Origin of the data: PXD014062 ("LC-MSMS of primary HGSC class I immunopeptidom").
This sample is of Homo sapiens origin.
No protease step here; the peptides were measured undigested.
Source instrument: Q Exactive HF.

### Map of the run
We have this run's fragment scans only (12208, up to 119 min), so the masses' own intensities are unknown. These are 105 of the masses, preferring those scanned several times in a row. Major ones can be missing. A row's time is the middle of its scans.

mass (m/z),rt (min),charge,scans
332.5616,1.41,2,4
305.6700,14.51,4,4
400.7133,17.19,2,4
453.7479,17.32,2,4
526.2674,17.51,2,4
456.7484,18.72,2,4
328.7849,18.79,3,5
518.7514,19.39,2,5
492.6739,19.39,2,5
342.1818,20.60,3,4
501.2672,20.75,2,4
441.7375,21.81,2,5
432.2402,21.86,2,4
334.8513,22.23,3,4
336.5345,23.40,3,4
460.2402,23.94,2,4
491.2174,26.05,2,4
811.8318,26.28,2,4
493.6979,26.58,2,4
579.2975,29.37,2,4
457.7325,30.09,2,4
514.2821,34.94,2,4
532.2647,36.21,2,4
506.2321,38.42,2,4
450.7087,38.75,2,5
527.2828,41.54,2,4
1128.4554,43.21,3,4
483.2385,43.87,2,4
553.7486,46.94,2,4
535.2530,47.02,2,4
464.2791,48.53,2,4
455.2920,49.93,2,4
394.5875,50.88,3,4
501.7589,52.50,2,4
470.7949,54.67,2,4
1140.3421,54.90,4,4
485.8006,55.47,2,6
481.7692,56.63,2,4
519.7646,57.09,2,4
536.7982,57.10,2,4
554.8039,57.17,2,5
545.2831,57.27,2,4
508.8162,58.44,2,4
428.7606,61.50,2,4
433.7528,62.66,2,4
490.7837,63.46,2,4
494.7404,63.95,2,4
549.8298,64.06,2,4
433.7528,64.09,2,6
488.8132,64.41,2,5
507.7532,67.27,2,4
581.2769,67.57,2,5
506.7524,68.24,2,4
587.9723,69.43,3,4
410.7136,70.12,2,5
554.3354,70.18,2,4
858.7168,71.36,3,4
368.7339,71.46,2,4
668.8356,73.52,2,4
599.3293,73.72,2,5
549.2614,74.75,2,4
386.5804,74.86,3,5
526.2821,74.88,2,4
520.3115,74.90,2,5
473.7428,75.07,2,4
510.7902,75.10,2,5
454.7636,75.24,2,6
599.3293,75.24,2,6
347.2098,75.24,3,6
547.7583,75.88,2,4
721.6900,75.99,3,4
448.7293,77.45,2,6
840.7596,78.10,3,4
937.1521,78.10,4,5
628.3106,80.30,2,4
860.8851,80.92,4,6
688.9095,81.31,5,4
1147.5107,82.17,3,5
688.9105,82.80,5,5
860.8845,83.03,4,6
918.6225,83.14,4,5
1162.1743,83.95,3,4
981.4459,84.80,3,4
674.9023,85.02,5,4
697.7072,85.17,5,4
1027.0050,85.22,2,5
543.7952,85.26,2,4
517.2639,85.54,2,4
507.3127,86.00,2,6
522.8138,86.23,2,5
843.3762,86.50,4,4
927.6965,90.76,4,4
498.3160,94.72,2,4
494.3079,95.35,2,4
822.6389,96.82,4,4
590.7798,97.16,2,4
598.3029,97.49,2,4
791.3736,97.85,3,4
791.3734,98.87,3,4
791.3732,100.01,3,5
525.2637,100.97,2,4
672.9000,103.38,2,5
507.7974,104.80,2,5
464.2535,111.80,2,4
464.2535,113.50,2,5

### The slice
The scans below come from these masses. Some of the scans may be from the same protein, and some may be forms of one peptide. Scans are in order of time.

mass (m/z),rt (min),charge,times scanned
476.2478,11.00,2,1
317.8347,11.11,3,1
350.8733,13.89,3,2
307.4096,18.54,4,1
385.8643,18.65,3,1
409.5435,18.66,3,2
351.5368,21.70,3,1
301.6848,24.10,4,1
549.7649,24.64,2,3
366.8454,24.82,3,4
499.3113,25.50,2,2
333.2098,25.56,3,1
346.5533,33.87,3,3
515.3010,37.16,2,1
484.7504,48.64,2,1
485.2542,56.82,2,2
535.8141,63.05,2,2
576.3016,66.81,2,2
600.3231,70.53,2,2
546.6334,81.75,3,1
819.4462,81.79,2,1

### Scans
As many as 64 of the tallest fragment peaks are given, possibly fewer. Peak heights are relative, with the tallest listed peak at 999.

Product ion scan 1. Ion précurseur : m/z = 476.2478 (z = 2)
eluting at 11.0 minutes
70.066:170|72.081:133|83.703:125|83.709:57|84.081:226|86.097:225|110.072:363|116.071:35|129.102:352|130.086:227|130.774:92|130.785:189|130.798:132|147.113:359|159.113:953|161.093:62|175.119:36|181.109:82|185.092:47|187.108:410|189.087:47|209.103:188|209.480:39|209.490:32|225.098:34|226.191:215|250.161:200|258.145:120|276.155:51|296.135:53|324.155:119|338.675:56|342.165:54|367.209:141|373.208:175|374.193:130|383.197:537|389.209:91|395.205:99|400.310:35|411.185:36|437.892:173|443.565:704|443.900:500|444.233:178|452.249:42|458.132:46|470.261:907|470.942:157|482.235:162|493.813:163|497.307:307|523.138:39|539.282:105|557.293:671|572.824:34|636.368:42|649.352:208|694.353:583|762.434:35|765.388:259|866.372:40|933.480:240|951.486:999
Interpreted peaks: y1+ 147.11, y2+ 276.16, y3+ 373.21, y4+ 470.26, y5+ 557.29, y6+ 694.35, y7+ 765.39, y7++ 383.20, b2+ 187.11, b3+ 258.15, b4+ 395.21, b5+ 482.24, b7++ 338.68, y1-H2O+ 129.10, y1-NH3+ 130.09, y4-H2O+ 452.25, y5-H2O+ 539.28, y7-H2O++ 374.19, a2+ 159.11, a4+ 367.21, precursor+ 951.49, int(AH-CO) 181.11, int(SP) 185.09, int(AH) 209.10, int(HS) 225.10, int(AHS) 296.14, int(PPE) 324.16, int(SPPE) 411.19, imm. P 70.07, imm. V 72.08, imm. K-NH3 84.08, imm. H 110.07
Leading candidate: SVAHSPPEK
Probability: 99%
Protein: Uncharacterized protein C15orf39 (C15orf39, Q6ZRI6)

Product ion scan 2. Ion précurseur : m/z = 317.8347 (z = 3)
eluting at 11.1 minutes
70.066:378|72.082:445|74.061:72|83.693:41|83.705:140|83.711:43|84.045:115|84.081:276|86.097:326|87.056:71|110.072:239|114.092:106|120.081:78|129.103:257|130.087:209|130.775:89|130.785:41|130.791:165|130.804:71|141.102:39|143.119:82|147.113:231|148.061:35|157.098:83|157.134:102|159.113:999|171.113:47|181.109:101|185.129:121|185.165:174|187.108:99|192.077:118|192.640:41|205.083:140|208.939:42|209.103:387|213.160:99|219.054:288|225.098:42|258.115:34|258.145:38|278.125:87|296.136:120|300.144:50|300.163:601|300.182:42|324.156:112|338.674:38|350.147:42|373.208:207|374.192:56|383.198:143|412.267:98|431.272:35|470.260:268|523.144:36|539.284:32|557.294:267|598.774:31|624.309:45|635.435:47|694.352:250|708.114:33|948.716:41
The same neutral mass as scan 1, at another charge and at about the same time. Shared peaks include scan 1's b3+, b7++, y1+, y3+, y4+, y5+, y6+ and y7++.
Interpreted peaks: y1+ 147.11, y1++ 74.06, y3+ 373.21, y4+ 470.26, y5+ 557.29, y6+ 694.35, y7++ 383.20, b2+ 187.11, b3+ 258.15, b7++ 338.67, y1-H2O+ 129.10, y1-NH3+ 130.09, y5-H2O+ 539.28, y7-H2O++ 374.19, a2+ 159.11, int(VA-CO) 143.12, int(VA) 171.11, int(AH-CO) 181.11, int(AH) 209.10, int(HS) 225.10, int(AHS-H2O) 278.13, int(AHS) 296.14, int(PPE) 324.16, imm. P 70.07, imm. V 72.08, imm. E-H2O 84.05, imm. K-NH3 84.08, imm. H 110.07
Leading candidate: SVAHSPPEK
Probability: 99%
Protein: Uncharacterized protein C15orf39 (C15orf39, Q6ZRI6)

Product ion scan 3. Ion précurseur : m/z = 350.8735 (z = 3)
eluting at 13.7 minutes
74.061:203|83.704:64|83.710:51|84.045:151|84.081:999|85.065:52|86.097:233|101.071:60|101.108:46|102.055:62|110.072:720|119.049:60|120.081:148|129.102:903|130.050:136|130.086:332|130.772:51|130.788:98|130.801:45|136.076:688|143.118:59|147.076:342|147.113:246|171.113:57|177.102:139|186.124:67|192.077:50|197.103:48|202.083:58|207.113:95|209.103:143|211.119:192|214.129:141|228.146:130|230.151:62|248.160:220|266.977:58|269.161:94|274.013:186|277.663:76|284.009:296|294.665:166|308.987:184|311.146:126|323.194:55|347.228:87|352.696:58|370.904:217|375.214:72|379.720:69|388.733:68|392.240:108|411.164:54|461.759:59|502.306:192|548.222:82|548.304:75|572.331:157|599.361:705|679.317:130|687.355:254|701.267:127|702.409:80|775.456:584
Interpreted peaks: y1+ 147.11, y1++ 74.06, y2+ 248.16, y3+ 347.23, y5+ 548.30, b2+ 228.15, b3+ 375.21, b6++ 352.70, y1-H2O+ 129.10, y1-NH3+ 130.09, y2-H2O+ 230.15, b2-NH3+ 211.12, b5-H2O+ 572.33, b6-NH3+ 687.36, imm. K-NH3 84.08, imm. K 101.11, imm. F 120.08
Leading candidate: ARFKSNVTK
Probability: 99%
Protein: PRELI domain-containing protein 1, mitochondrial (PRELID1, Q9Y255)

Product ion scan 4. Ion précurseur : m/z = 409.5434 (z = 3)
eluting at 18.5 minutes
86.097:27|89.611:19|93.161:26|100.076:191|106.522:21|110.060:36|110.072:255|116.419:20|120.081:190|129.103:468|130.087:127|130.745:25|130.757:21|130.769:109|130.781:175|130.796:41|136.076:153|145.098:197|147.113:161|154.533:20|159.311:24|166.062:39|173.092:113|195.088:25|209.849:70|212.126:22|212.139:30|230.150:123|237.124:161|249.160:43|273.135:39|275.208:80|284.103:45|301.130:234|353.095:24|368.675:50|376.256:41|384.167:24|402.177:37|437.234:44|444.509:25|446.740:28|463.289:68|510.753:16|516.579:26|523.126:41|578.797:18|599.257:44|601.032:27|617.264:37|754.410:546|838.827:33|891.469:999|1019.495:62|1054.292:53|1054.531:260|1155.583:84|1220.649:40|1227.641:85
Interpreted peaks: y1+ 147.11, y2+ 275.21, y3+ 376.26, y4+ 463.29, y7+ 754.41, y8+ 891.47, y9+ 1054.53, y10+ 1155.58, b2+ 173.09, b6+ 617.26, y1-H2O+ 129.10, y1-NH3+ 130.09, y8-H2O++ 437.23, b6-H2O+ 599.26, a2+ 145.10, int(HG) 195.09, int(TK-H2O) 212.14, int(TK) 230.15, int(YH-CO) 273.14, int(YH) 301.13, int(TYH-H2O) 384.17, int(TYH) 402.18, imm. H 110.07, imm. F 120.08, imm. Y 136.08
Leading candidate: ATYHGSFSTKK
Probability: 99%
Protein: Collagen alpha-3(VI) chain (COL6A3, P12111)

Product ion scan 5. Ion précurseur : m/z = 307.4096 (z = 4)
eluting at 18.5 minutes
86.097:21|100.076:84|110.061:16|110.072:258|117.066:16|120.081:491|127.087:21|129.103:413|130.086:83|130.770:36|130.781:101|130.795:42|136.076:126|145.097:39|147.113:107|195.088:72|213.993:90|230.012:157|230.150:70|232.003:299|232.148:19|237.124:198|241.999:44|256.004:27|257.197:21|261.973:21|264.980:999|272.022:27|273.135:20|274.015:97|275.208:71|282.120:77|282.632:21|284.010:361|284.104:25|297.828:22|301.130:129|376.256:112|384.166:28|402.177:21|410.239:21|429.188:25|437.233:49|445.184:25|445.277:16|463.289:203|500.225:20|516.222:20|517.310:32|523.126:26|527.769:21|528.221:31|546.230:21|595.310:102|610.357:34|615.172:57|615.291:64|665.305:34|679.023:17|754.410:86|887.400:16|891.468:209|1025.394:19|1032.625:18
Same neutral mass as scan 4, in a different charge state and at about the same time. Recurring here: that scan's y1+, y2+, y3+, y4+, y7+ and y8+.
Interpreted peaks: y1+ 147.11, y2+ 275.21, y3+ 376.26, y4+ 463.29, y4++ 232.15, y5+ 610.36, y7+ 754.41, y8+ 891.47, y8+++ 297.83, y9++ 527.77, y1-H2O+ 129.10, y1-NH3+ 130.09, y2-H2O+ 257.20, y4-H2O+ 445.28, y8-H2O++ 437.23, a2+ 145.10, int(HGS) 282.12, int(TYH-H2O) 384.17, int(TYH) 402.18, int(HGSF) 429.19, int(YHGS) 445.18, imm. H 110.07, imm. F 120.08, imm. Y 136.08
Leading candidate: ATYHGSFSTKK
Probability: 99%
Protein: Collagen alpha-3(VI) chain (COL6A3, P12111)

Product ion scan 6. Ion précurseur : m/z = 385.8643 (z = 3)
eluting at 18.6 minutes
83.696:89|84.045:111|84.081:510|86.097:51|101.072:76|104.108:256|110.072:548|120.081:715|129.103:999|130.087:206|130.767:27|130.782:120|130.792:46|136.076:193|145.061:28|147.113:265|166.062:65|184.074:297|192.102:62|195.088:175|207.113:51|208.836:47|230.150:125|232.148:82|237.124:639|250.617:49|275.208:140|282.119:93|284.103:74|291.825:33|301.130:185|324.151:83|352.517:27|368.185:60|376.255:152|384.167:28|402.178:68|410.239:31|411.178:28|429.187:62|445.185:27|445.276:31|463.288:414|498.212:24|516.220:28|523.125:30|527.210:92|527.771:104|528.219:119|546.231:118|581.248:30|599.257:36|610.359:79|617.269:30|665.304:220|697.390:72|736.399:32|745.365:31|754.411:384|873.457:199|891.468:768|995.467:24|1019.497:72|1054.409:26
Against scan 4, the neutral mass is about 71.04 Da lighter. Recurring here: scan 4's y1+, y2+, y3+, y4+, y7+ and y8+. Shifted by that mass: scan 4's b6+ to 546.23 (b5+ here).
Interpreted peaks: y1+ 147.11, y2+ 275.21, y3+ 376.26, y4+ 463.29, y4++ 232.15, y5+ 610.36, y6+ 697.39, y7+ 754.41, y8+ 891.47, y9++ 527.77, b3+ 402.18, b5+ 546.23, y1-H2O+ 129.10, y1-NH3+ 130.09, y4-H2O+ 445.28, y7-H2O+ 736.40, y8-H2O+ 873.46, b3-H2O+ 384.17, b5-H2O+ 528.22, a2+ 237.12, int(GS) 145.06, int(HG) 195.09, int(TK) 230.15, int(HGS) 282.12, int(YH) 301.13, int(HGSF) 429.19, int(YHGS) 445.19, imm. K-NH3 84.08, imm. H 110.07, imm. F 120.08, imm. Y 136.08
Leading candidate: TYHGSFSTKK
Probability: 99%
Protein: Collagen alpha-3(VI) chain (COL6A3, P12111)

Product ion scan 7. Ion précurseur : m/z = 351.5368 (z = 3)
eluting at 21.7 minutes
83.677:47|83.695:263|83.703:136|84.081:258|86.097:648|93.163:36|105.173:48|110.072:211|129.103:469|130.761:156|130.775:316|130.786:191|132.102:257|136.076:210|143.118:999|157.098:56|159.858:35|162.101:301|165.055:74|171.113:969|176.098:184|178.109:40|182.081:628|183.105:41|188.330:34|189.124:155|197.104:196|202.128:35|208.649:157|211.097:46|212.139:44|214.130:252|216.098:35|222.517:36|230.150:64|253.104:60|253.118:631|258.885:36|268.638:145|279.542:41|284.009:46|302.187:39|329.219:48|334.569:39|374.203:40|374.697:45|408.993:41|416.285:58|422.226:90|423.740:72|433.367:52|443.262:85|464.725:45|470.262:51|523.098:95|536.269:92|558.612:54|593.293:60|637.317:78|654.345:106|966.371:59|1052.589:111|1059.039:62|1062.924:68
Interpreted peaks: y1+ 132.10, y2+ 189.12, y4+ 416.29, y4++ 208.65, b2+ 214.13, b3++ 176.10, b4+ 422.23, b5+ 536.27, b5++ 268.64, b6+ 637.32, y2-H2O+ 171.11, b2-NH3+ 197.10, b7-H2O++ 374.20, b7-NH3++ 374.70, b8-H2O++ 423.74, int(TKV) 329.22, int(NTKV) 443.26, imm. K-NH3 84.08, imm. L/I 86.10, imm. H 110.07
Leading candidate: GRHANTKVGL
Probability: 99%
Protein: Collagen alpha-3(VI) chain (COL6A3, P12111)

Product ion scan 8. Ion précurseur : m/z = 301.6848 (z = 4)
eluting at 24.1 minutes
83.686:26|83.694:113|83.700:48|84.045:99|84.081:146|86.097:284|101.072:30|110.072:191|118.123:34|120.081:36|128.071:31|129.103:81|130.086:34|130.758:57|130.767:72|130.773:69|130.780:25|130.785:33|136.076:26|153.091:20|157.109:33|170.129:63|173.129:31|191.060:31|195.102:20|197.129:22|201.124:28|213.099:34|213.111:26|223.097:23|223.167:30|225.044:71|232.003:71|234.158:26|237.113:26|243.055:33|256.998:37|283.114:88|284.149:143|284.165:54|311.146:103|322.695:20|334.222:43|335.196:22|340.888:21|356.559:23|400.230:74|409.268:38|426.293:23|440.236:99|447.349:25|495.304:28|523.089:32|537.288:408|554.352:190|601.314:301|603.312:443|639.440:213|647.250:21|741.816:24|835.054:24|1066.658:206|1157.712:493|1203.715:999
Interpreted peaks: y2+ 213.10, y4+ 440.24, y5+ 537.29, b2++ 157.11, b3+ 426.29, b4+ 554.35, b5++ 334.22, b3-NH3+ 409.27, precursor+ 1203.72, imm. Q-NH3 84.05, imm. L/I 86.10, imm. Q 101.07, imm. H 110.07
Leading candidate: RRIQLPARGH
Probability: 99%
Protein: Zinc finger MIZ domain-containing protein 2 (ZMIZ2, Q8NF64) (or a close relative)

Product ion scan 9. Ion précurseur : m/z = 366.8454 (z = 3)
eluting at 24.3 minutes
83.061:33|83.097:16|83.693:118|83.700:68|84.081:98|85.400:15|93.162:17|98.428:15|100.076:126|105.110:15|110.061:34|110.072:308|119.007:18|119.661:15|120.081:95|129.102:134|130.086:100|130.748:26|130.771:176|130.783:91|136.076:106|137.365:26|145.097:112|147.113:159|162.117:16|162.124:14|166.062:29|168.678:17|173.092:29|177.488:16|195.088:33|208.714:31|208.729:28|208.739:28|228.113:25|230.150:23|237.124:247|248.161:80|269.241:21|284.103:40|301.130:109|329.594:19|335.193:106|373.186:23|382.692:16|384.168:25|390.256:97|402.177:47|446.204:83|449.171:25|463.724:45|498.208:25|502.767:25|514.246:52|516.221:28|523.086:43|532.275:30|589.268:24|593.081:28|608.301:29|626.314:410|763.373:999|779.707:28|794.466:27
Relative to scan 4, this peptide measures about 128.09 Da lighter. Shared peaks include that scan's b2+ and y1+. Shifted by that mass: scan 4's y3+ to 248.16 (y2+ here), y4+ to 335.19 (y3+ here), y7+ to 626.31 (y6+ here), y8+ to 763.37 (y7+ here).
Interpreted peaks: y1+ 147.11, y2+ 248.16, y3+ 335.19, y6+ 626.31, y7+ 763.37, y8++ 463.72, y9++ 514.25, b2+ 173.09, y1-H2O+ 129.10, y1-NH3+ 130.09, y2-H2O+ 230.15, y6-H2O+ 608.30, y7-H2O++ 373.19, a2+ 145.10, int(HG) 195.09, int(YH) 301.13, int(TYH-H2O) 384.17, int(TYH) 402.18, imm. K-NH3 84.08, imm. H 110.07, imm. F 120.08, imm. Y 136.08
Leading candidate: ATYHGSFSTK
Probability: 99%
Protein: Collagen alpha-3(VI) chain (COL6A3, P12111)

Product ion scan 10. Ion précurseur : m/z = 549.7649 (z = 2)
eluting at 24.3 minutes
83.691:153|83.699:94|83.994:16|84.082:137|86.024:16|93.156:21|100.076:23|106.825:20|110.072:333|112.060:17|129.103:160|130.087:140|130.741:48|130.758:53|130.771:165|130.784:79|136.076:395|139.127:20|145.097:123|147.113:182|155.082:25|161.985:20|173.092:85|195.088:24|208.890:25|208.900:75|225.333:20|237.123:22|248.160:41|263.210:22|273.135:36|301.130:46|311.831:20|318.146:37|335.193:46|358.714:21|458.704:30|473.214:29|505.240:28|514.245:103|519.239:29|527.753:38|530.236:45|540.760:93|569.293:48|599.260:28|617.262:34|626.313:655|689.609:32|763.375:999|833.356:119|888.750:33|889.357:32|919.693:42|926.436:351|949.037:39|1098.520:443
Same neutral mass as scan 9, in a different charge state and at about the same time. Recurring here: scan 9's b2+, y1+, y2+, y3+, y6+, y7+ and y9++.
Interpreted peaks: y1+ 147.11, y2+ 248.16, y3+ 335.19, y5+ 569.29, y6+ 626.31, y7+ 763.38, y8+ 926.44, y9++ 514.25, b2+ 173.09, b4+ 473.21, b5+ 530.24, b6+ 617.26, y1-H2O+ 129.10, y1-NH3+ 130.09, y9-H2O++ 505.24, b2-H2O+ 155.08, b3-H2O+ 318.15, b6-H2O+ 599.26, b8-H2O+ 833.36, a2+ 145.10, precursor-H2O++ 540.76, precursor+ 1098.52, int(HG) 195.09, int(YH-CO) 273.14, int(YH) 301.13, imm. K-NH3 84.08, imm. H 110.07, imm. Y 136.08
Leading candidate: ATYHGSFSTK
Probability: 99%
Protein: Collagen alpha-3(VI) chain (COL6A3, P12111)

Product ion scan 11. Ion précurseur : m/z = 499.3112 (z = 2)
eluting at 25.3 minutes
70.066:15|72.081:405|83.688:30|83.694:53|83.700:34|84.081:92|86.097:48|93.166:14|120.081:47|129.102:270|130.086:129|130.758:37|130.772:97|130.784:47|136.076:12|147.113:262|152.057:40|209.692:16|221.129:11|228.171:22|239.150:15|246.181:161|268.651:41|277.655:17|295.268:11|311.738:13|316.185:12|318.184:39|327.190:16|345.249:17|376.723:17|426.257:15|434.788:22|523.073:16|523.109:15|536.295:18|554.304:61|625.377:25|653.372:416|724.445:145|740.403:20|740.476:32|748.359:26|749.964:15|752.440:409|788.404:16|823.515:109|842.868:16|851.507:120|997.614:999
Interpreted peaks: y1+ 147.11, y2+ 246.18, y3+ 345.25, b5+ 554.30, b5++ 277.66, b6+ 653.37, b6++ 327.19, b7+ 752.44, b7++ 376.72, b8+ 851.51, b8++ 426.26, y1-H2O+ 129.10, y1-NH3+ 130.09, y2-H2O+ 228.17, b2-NH3+ 239.15, b5-H2O+ 536.30, b5-H2O++ 268.65, b6-H2O++ 318.18, a6+ 625.38, a7+ 724.45, a8+ 823.52, precursor+ 997.61, imm. P 70.07, imm. V 72.08, imm. K-NH3 84.08
Leading candidate: VRNPSVVVK
Probability: 99%
Protein: Collagen alpha-3(VI) chain (COL6A3, P12111)

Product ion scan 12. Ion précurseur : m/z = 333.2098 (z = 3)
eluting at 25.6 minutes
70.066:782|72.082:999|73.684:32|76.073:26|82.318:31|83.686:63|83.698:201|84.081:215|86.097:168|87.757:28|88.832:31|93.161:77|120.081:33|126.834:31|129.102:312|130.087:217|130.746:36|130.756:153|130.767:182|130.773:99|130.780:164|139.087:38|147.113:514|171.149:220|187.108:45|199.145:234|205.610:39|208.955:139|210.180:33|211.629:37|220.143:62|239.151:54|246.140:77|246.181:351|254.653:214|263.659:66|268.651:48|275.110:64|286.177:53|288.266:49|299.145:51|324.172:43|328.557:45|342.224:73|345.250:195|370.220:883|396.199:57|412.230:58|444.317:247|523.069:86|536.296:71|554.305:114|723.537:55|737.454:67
Same neutral mass as scan 11, in a different charge state and at about the same time. Recurring here: scan 11's b5+, y1+, y2+ and y3+.
Interpreted peaks: y1+ 147.11, y2+ 246.18, y3+ 345.25, y4+ 444.32, b3+ 370.22, b5+ 554.31, y1-H2O+ 129.10, y1-NH3+ 130.09, b2-NH3+ 239.15, b5-H2O+ 536.30, b5-H2O++ 268.65, a3+ 342.22, int(VV-CO) 171.15, int(SV) 187.11, int(VV) 199.15, int(SVV) 286.18, imm. P 70.07, imm. V 72.08, imm. K-NH3 84.08
Leading candidate: VRNPSVVVK
Probability: 99%
Protein: Collagen alpha-3(VI) chain (COL6A3, P12111)

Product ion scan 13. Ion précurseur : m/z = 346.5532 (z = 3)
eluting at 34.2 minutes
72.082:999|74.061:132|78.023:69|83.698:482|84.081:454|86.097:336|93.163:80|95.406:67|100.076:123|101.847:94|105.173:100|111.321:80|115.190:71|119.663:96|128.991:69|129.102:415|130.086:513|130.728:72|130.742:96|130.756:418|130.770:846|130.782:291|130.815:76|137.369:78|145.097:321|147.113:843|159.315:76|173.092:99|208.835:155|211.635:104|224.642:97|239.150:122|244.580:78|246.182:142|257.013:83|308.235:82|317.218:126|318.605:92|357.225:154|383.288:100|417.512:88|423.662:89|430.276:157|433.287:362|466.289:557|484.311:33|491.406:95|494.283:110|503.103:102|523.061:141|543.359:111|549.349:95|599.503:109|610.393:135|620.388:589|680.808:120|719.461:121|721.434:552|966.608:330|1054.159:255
Interpreted peaks: y1+ 147.11, y1++ 74.06, y2+ 246.18, y3+ 317.22, y6+ 610.39, y8++ 433.29, y9+ 966.61, b2+ 173.09, b7+ 721.43, y1-H2O+ 129.10, y1-NH3+ 130.09, a2+ 145.10, int(TVR) 357.23, imm. V 72.08, imm. K-NH3 84.08
Leading candidate: ATVRPPVAVK
Probability: 99%
Protein: Collagen alpha-3(VI) chain (COL6A3, P12111)

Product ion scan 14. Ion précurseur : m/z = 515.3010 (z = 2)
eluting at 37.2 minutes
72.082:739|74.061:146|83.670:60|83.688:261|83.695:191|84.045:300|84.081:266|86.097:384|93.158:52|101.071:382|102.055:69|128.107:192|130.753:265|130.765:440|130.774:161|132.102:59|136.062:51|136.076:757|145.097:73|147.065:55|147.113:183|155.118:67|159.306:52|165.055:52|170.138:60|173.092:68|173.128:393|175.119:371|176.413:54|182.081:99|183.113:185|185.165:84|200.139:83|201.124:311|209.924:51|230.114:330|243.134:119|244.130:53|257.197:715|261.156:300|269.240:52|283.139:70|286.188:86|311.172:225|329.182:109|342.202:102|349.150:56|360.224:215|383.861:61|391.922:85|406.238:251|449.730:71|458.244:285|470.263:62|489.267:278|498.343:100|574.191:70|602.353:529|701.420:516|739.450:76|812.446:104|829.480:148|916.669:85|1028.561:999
Interpreted peaks: y1+ 147.11, y2+ 261.16, y3+ 360.22, y4+ 489.27, y5+ 602.35, y6+ 701.42, y7+ 829.48, b2+ 201.12, b3+ 329.18, y2-NH3+ 244.13, y7-NH3+ 812.45, y7-H2O++ 406.24, b2-H2O+ 183.11, b3-H2O+ 311.17, a2+ 173.13, int(VIE) 342.20, int(QVIE) 470.26, imm. V 72.08, imm. T 74.06, imm. E-H2O 84.05, imm. K-NH3 84.08, imm. L/I 86.10, imm. Q 101.07, imm. E 102.06
Leading candidate: VTQVIEVNK
Probability: 99%
Protein: Collagen alpha-3(VI) chain (COL6A3, P12111)

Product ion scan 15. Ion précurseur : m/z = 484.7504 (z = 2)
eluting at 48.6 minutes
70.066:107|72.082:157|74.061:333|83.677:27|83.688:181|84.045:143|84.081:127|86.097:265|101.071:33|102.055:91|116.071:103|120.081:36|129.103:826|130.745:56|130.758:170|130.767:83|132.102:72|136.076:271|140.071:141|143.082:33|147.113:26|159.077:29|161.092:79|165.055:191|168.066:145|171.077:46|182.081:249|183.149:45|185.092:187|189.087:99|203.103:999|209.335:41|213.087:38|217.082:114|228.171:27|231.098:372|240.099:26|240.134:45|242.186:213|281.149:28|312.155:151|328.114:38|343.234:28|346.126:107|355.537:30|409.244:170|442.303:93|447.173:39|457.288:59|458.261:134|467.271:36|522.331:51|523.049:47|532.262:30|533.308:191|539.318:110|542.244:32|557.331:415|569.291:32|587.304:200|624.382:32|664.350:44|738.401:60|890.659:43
Interpreted peaks: y1+ 182.08, y2+ 281.15, y3+ 409.24, y4+ 522.33, y6+ 738.40, b2+ 231.10, b3+ 346.13, b4+ 447.17, b2-H2O+ 213.09, b3-H2O+ 328.11, b5-H2O+ 542.24, a1+ 74.06, a2+ 203.10, int(TLK) 343.23, int(TLKV) 442.30, int(DTLK) 458.26, imm. V 72.08, imm. E-H2O 84.05, imm. K-NH3 84.08, imm. L/I 86.10, imm. E 102.06, imm. Y 136.08
Leading candidate: TEDTLKVY
Probability: 99%
Protein: Collagen alpha-3(VI) chain (COL6A3, P12111)

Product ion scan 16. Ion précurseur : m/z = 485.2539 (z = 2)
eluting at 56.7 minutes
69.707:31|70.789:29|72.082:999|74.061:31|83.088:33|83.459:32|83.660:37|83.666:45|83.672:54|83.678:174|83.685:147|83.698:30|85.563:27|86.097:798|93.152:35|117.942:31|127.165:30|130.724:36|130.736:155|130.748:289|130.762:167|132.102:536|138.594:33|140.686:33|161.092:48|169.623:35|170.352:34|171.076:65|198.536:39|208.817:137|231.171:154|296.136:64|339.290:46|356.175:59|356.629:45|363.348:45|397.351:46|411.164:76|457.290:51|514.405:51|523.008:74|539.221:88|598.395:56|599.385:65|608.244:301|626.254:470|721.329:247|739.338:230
Interpreted peaks: y1+ 132.10, y2+ 231.17, b3+ 296.14, b4+ 411.16, b5+ 539.22, b6+ 626.25, b7+ 739.34, b6-H2O+ 608.24, b7-H2O+ 721.33, imm. V 72.08, imm. L/I 86.10
Leading candidate: SAHDQSLVL
Probability: 99%
Protein: Collagen alpha-3(VI) chain (COL6A3, P12111)

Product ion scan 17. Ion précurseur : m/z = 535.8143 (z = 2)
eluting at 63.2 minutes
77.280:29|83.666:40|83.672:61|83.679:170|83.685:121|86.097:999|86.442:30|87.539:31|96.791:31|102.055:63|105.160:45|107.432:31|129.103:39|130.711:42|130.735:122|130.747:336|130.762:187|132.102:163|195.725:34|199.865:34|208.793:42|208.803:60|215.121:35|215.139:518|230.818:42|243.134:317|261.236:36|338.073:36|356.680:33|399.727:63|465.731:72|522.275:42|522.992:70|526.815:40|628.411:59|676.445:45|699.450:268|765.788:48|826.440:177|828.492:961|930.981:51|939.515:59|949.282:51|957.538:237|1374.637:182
Interpreted peaks: y1+ 132.10, y5+ 628.41, y6+ 699.45, y7+ 828.49, y8+ 957.54, b2+ 243.13, b7+ 826.44, b8+ 939.52, a2+ 215.14, precursor-H2O++ 526.82, imm. L/I 86.10, imm. E 102.06
Leading candidate: LEEAQRVIL
Probability: 99%
Protein: Collagen alpha-3(VI) chain (COL6A3, P12111)

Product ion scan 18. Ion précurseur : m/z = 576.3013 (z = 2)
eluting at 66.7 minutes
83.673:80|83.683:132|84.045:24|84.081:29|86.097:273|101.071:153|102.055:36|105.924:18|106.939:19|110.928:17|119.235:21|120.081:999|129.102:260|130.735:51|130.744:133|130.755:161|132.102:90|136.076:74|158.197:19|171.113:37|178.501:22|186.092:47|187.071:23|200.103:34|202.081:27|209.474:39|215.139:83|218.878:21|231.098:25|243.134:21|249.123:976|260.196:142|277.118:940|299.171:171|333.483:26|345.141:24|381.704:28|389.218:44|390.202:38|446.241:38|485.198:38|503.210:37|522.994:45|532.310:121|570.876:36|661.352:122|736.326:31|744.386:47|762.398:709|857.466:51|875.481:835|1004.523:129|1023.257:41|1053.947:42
Interpreted peaks: y1+ 132.10, y2+ 260.20, y5+ 532.31, y6+ 661.35, y7+ 762.40, y7++ 381.70, y8+ 875.48, y9+ 1004.52, b2+ 277.12, b3+ 390.20, y7-H2O+ 744.39, y8-H2O+ 857.47, a2+ 249.12, int(NS) 202.08, int(IT) 215.14, int(TE) 231.10, int(EI) 243.13, int(TEN) 345.14, imm. E-H2O 84.05, imm. K-NH3 84.08, imm. L/I 86.10, imm. E 102.06, imm. F 120.08
Leading candidate: FEITENSAKL
Probability: 99%
Protein: Collagen alpha-3(VI) chain (COL6A3, P12111)

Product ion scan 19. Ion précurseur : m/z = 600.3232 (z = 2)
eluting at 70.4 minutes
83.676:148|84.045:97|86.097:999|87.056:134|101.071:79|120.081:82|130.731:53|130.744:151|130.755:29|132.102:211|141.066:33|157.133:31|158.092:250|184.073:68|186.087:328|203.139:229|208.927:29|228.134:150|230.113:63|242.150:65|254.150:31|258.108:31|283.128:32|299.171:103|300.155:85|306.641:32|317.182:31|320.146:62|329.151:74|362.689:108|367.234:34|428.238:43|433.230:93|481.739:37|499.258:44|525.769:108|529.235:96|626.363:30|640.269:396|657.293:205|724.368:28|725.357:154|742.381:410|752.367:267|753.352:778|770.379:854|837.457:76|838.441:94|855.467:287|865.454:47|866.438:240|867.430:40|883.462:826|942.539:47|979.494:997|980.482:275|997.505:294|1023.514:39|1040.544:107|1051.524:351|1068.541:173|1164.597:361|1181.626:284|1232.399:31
Interpreted peaks: y1+ 132.10, y2+ 203.14, y3+ 317.18, y8+ 942.54, b2+ 258.11, b4+ 529.24, b5+ 657.29, b5++ 329.15, b6+ 770.38, b7+ 883.46, b8+ 997.51, b8++ 499.26, b9+ 1068.54, y3-H2O+ 299.17, y3-NH3+ 300.16, b5-NH3+ 640.27, b5-H2O++ 320.15, b6-H2O+ 752.37, b6-NH3+ 753.35, b7-H2O+ 865.45, b7-NH3+ 866.44, b7-H2O++ 433.23, b8-H2O+ 979.49, b8-NH3+ 980.48, b9-NH3+ 1051.52, b9-H2O++ 525.77, a1+ 101.07, a2+ 230.11, a6+ 742.38, a7+ 855.47, a9+ 1040.54, int(NA-CO) 158.09, int(NA) 186.09, int(IN) 228.13, int(QL) 242.15, imm. E-H2O 84.05, imm. L/I 86.10, imm. N 87.06
Leading candidate: QEDRQLINAL
Probability: 99%
Protein: Collagen alpha-3(VI) chain (COL6A3, P12111)

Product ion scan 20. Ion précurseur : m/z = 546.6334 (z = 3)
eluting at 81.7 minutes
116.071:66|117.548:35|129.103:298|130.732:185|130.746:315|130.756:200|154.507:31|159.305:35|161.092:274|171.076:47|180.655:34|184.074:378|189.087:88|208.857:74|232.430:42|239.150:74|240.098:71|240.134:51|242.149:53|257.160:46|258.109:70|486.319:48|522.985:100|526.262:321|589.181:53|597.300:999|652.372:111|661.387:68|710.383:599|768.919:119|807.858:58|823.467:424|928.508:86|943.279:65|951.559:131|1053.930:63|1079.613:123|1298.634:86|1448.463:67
Interpreted peaks: y4+ 526.26, y5+ 597.30, y6+ 710.38, y7+ 823.47, y8+ 951.56, y9+ 1079.61, y13++ 768.92, b2+ 189.09, b8+ 928.51, y11-NH3++ 652.37, b2-H2O+ 171.08, a2+ 161.09, int(EQ-H2O) 240.10, int(QI) 242.15, int(QK) 257.16, int(EQ) 258.11
Leading candidate: TSEQIQKLLASTRY
Probability: 99%
Protein: Collagen alpha-3(VI) chain (COL6A3, P12111)

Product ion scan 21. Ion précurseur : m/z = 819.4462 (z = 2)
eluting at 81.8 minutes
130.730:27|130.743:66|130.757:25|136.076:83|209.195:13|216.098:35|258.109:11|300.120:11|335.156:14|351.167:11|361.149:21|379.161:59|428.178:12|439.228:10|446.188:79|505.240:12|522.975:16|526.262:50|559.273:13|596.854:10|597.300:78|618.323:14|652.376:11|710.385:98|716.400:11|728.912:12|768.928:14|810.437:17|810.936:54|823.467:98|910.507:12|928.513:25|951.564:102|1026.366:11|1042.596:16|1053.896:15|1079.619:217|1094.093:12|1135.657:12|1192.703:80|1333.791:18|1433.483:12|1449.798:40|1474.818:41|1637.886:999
Same neutral mass as scan 20, at another charge and at about the same time. Recurring here: scan 20's b8+, y4+, y5+, y6+, y7+, y8+, y9+ and y13++.
Interpreted peaks: y3+ 439.23, y4+ 526.26, y5+ 597.30, y6+ 710.39, y7+ 823.47, y8+ 951.56, y9+ 1079.62, y10+ 1192.70, y10++ 596.85, y12+ 1449.80, y13++ 768.93, b4+ 446.19, b5+ 559.27, b8+ 928.51, b13++ 728.91, y11-NH3++ 652.38, y12-H2O++ 716.40, b3-H2O+ 300.12, b4-H2O+ 428.18, b8-H2O+ 910.51, precursor-H2O++ 810.44, precursor-NH3++ 810.94, precursor+ 1637.89, int(EQ) 258.11, imm. Y 136.08
Leading candidate: TSEQIQKLLASTRY
Probability: 99%
Protein: Collagen alpha-3(VI) chain (COL6A3, P12111)

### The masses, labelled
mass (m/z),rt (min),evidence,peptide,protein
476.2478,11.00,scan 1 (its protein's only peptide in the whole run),SVAHSPPEK,C15orf39 (rests on one peptide)
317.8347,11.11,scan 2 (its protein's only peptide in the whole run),SVAHSPPEK,C15orf39 (rests on one peptide)
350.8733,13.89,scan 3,ARFKSNVTK,PRELID1
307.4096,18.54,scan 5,ATYHGSFSTKK,COL6A3
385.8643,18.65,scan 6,TYHGSFSTKK,COL6A3
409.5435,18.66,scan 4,ATYHGSFSTKK,COL6A3
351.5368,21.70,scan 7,GRHANTKVGL,COL6A3
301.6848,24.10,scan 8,RRIQLPARGH,ZMIZ2 (or a close relative)
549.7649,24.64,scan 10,ATYHGSFSTK,COL6A3
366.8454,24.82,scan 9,ATYHGSFSTK,COL6A3
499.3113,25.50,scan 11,VRNPSVVVK,COL6A3
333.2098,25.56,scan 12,VRNPSVVVK,COL6A3
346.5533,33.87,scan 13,ATVRPPVAVK,COL6A3
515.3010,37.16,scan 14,VTQVIEVNK,COL6A3
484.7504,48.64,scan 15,TEDTLKVY,COL6A3
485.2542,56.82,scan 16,SAHDQSLVL,COL6A3
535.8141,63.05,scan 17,LEEAQRVIL,COL6A3
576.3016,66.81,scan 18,FEITENSAKL,COL6A3
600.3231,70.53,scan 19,QEDRQLINAL,COL6A3
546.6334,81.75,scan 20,TSEQIQKLLASTRY,COL6A3
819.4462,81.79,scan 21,TSEQIQKLLASTRY,COL6A3

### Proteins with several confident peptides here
- Scans 4, 5, 6, 7, 9, 10, 11, 12, 13, 14, 15, 16, 17, 18, 19, 20 and 21: 13 peptides of Collagen alpha-3(VI) chain (COL6A3, P12111). These scans cover residues 435-443, 1148-1156, 1412-1425, 1714-1723, 1926-1933, 2546-2555, 2752-2760, 2928-2937, 2998-3007, 3026-3034 and 3068-3078 of its 3177 residues.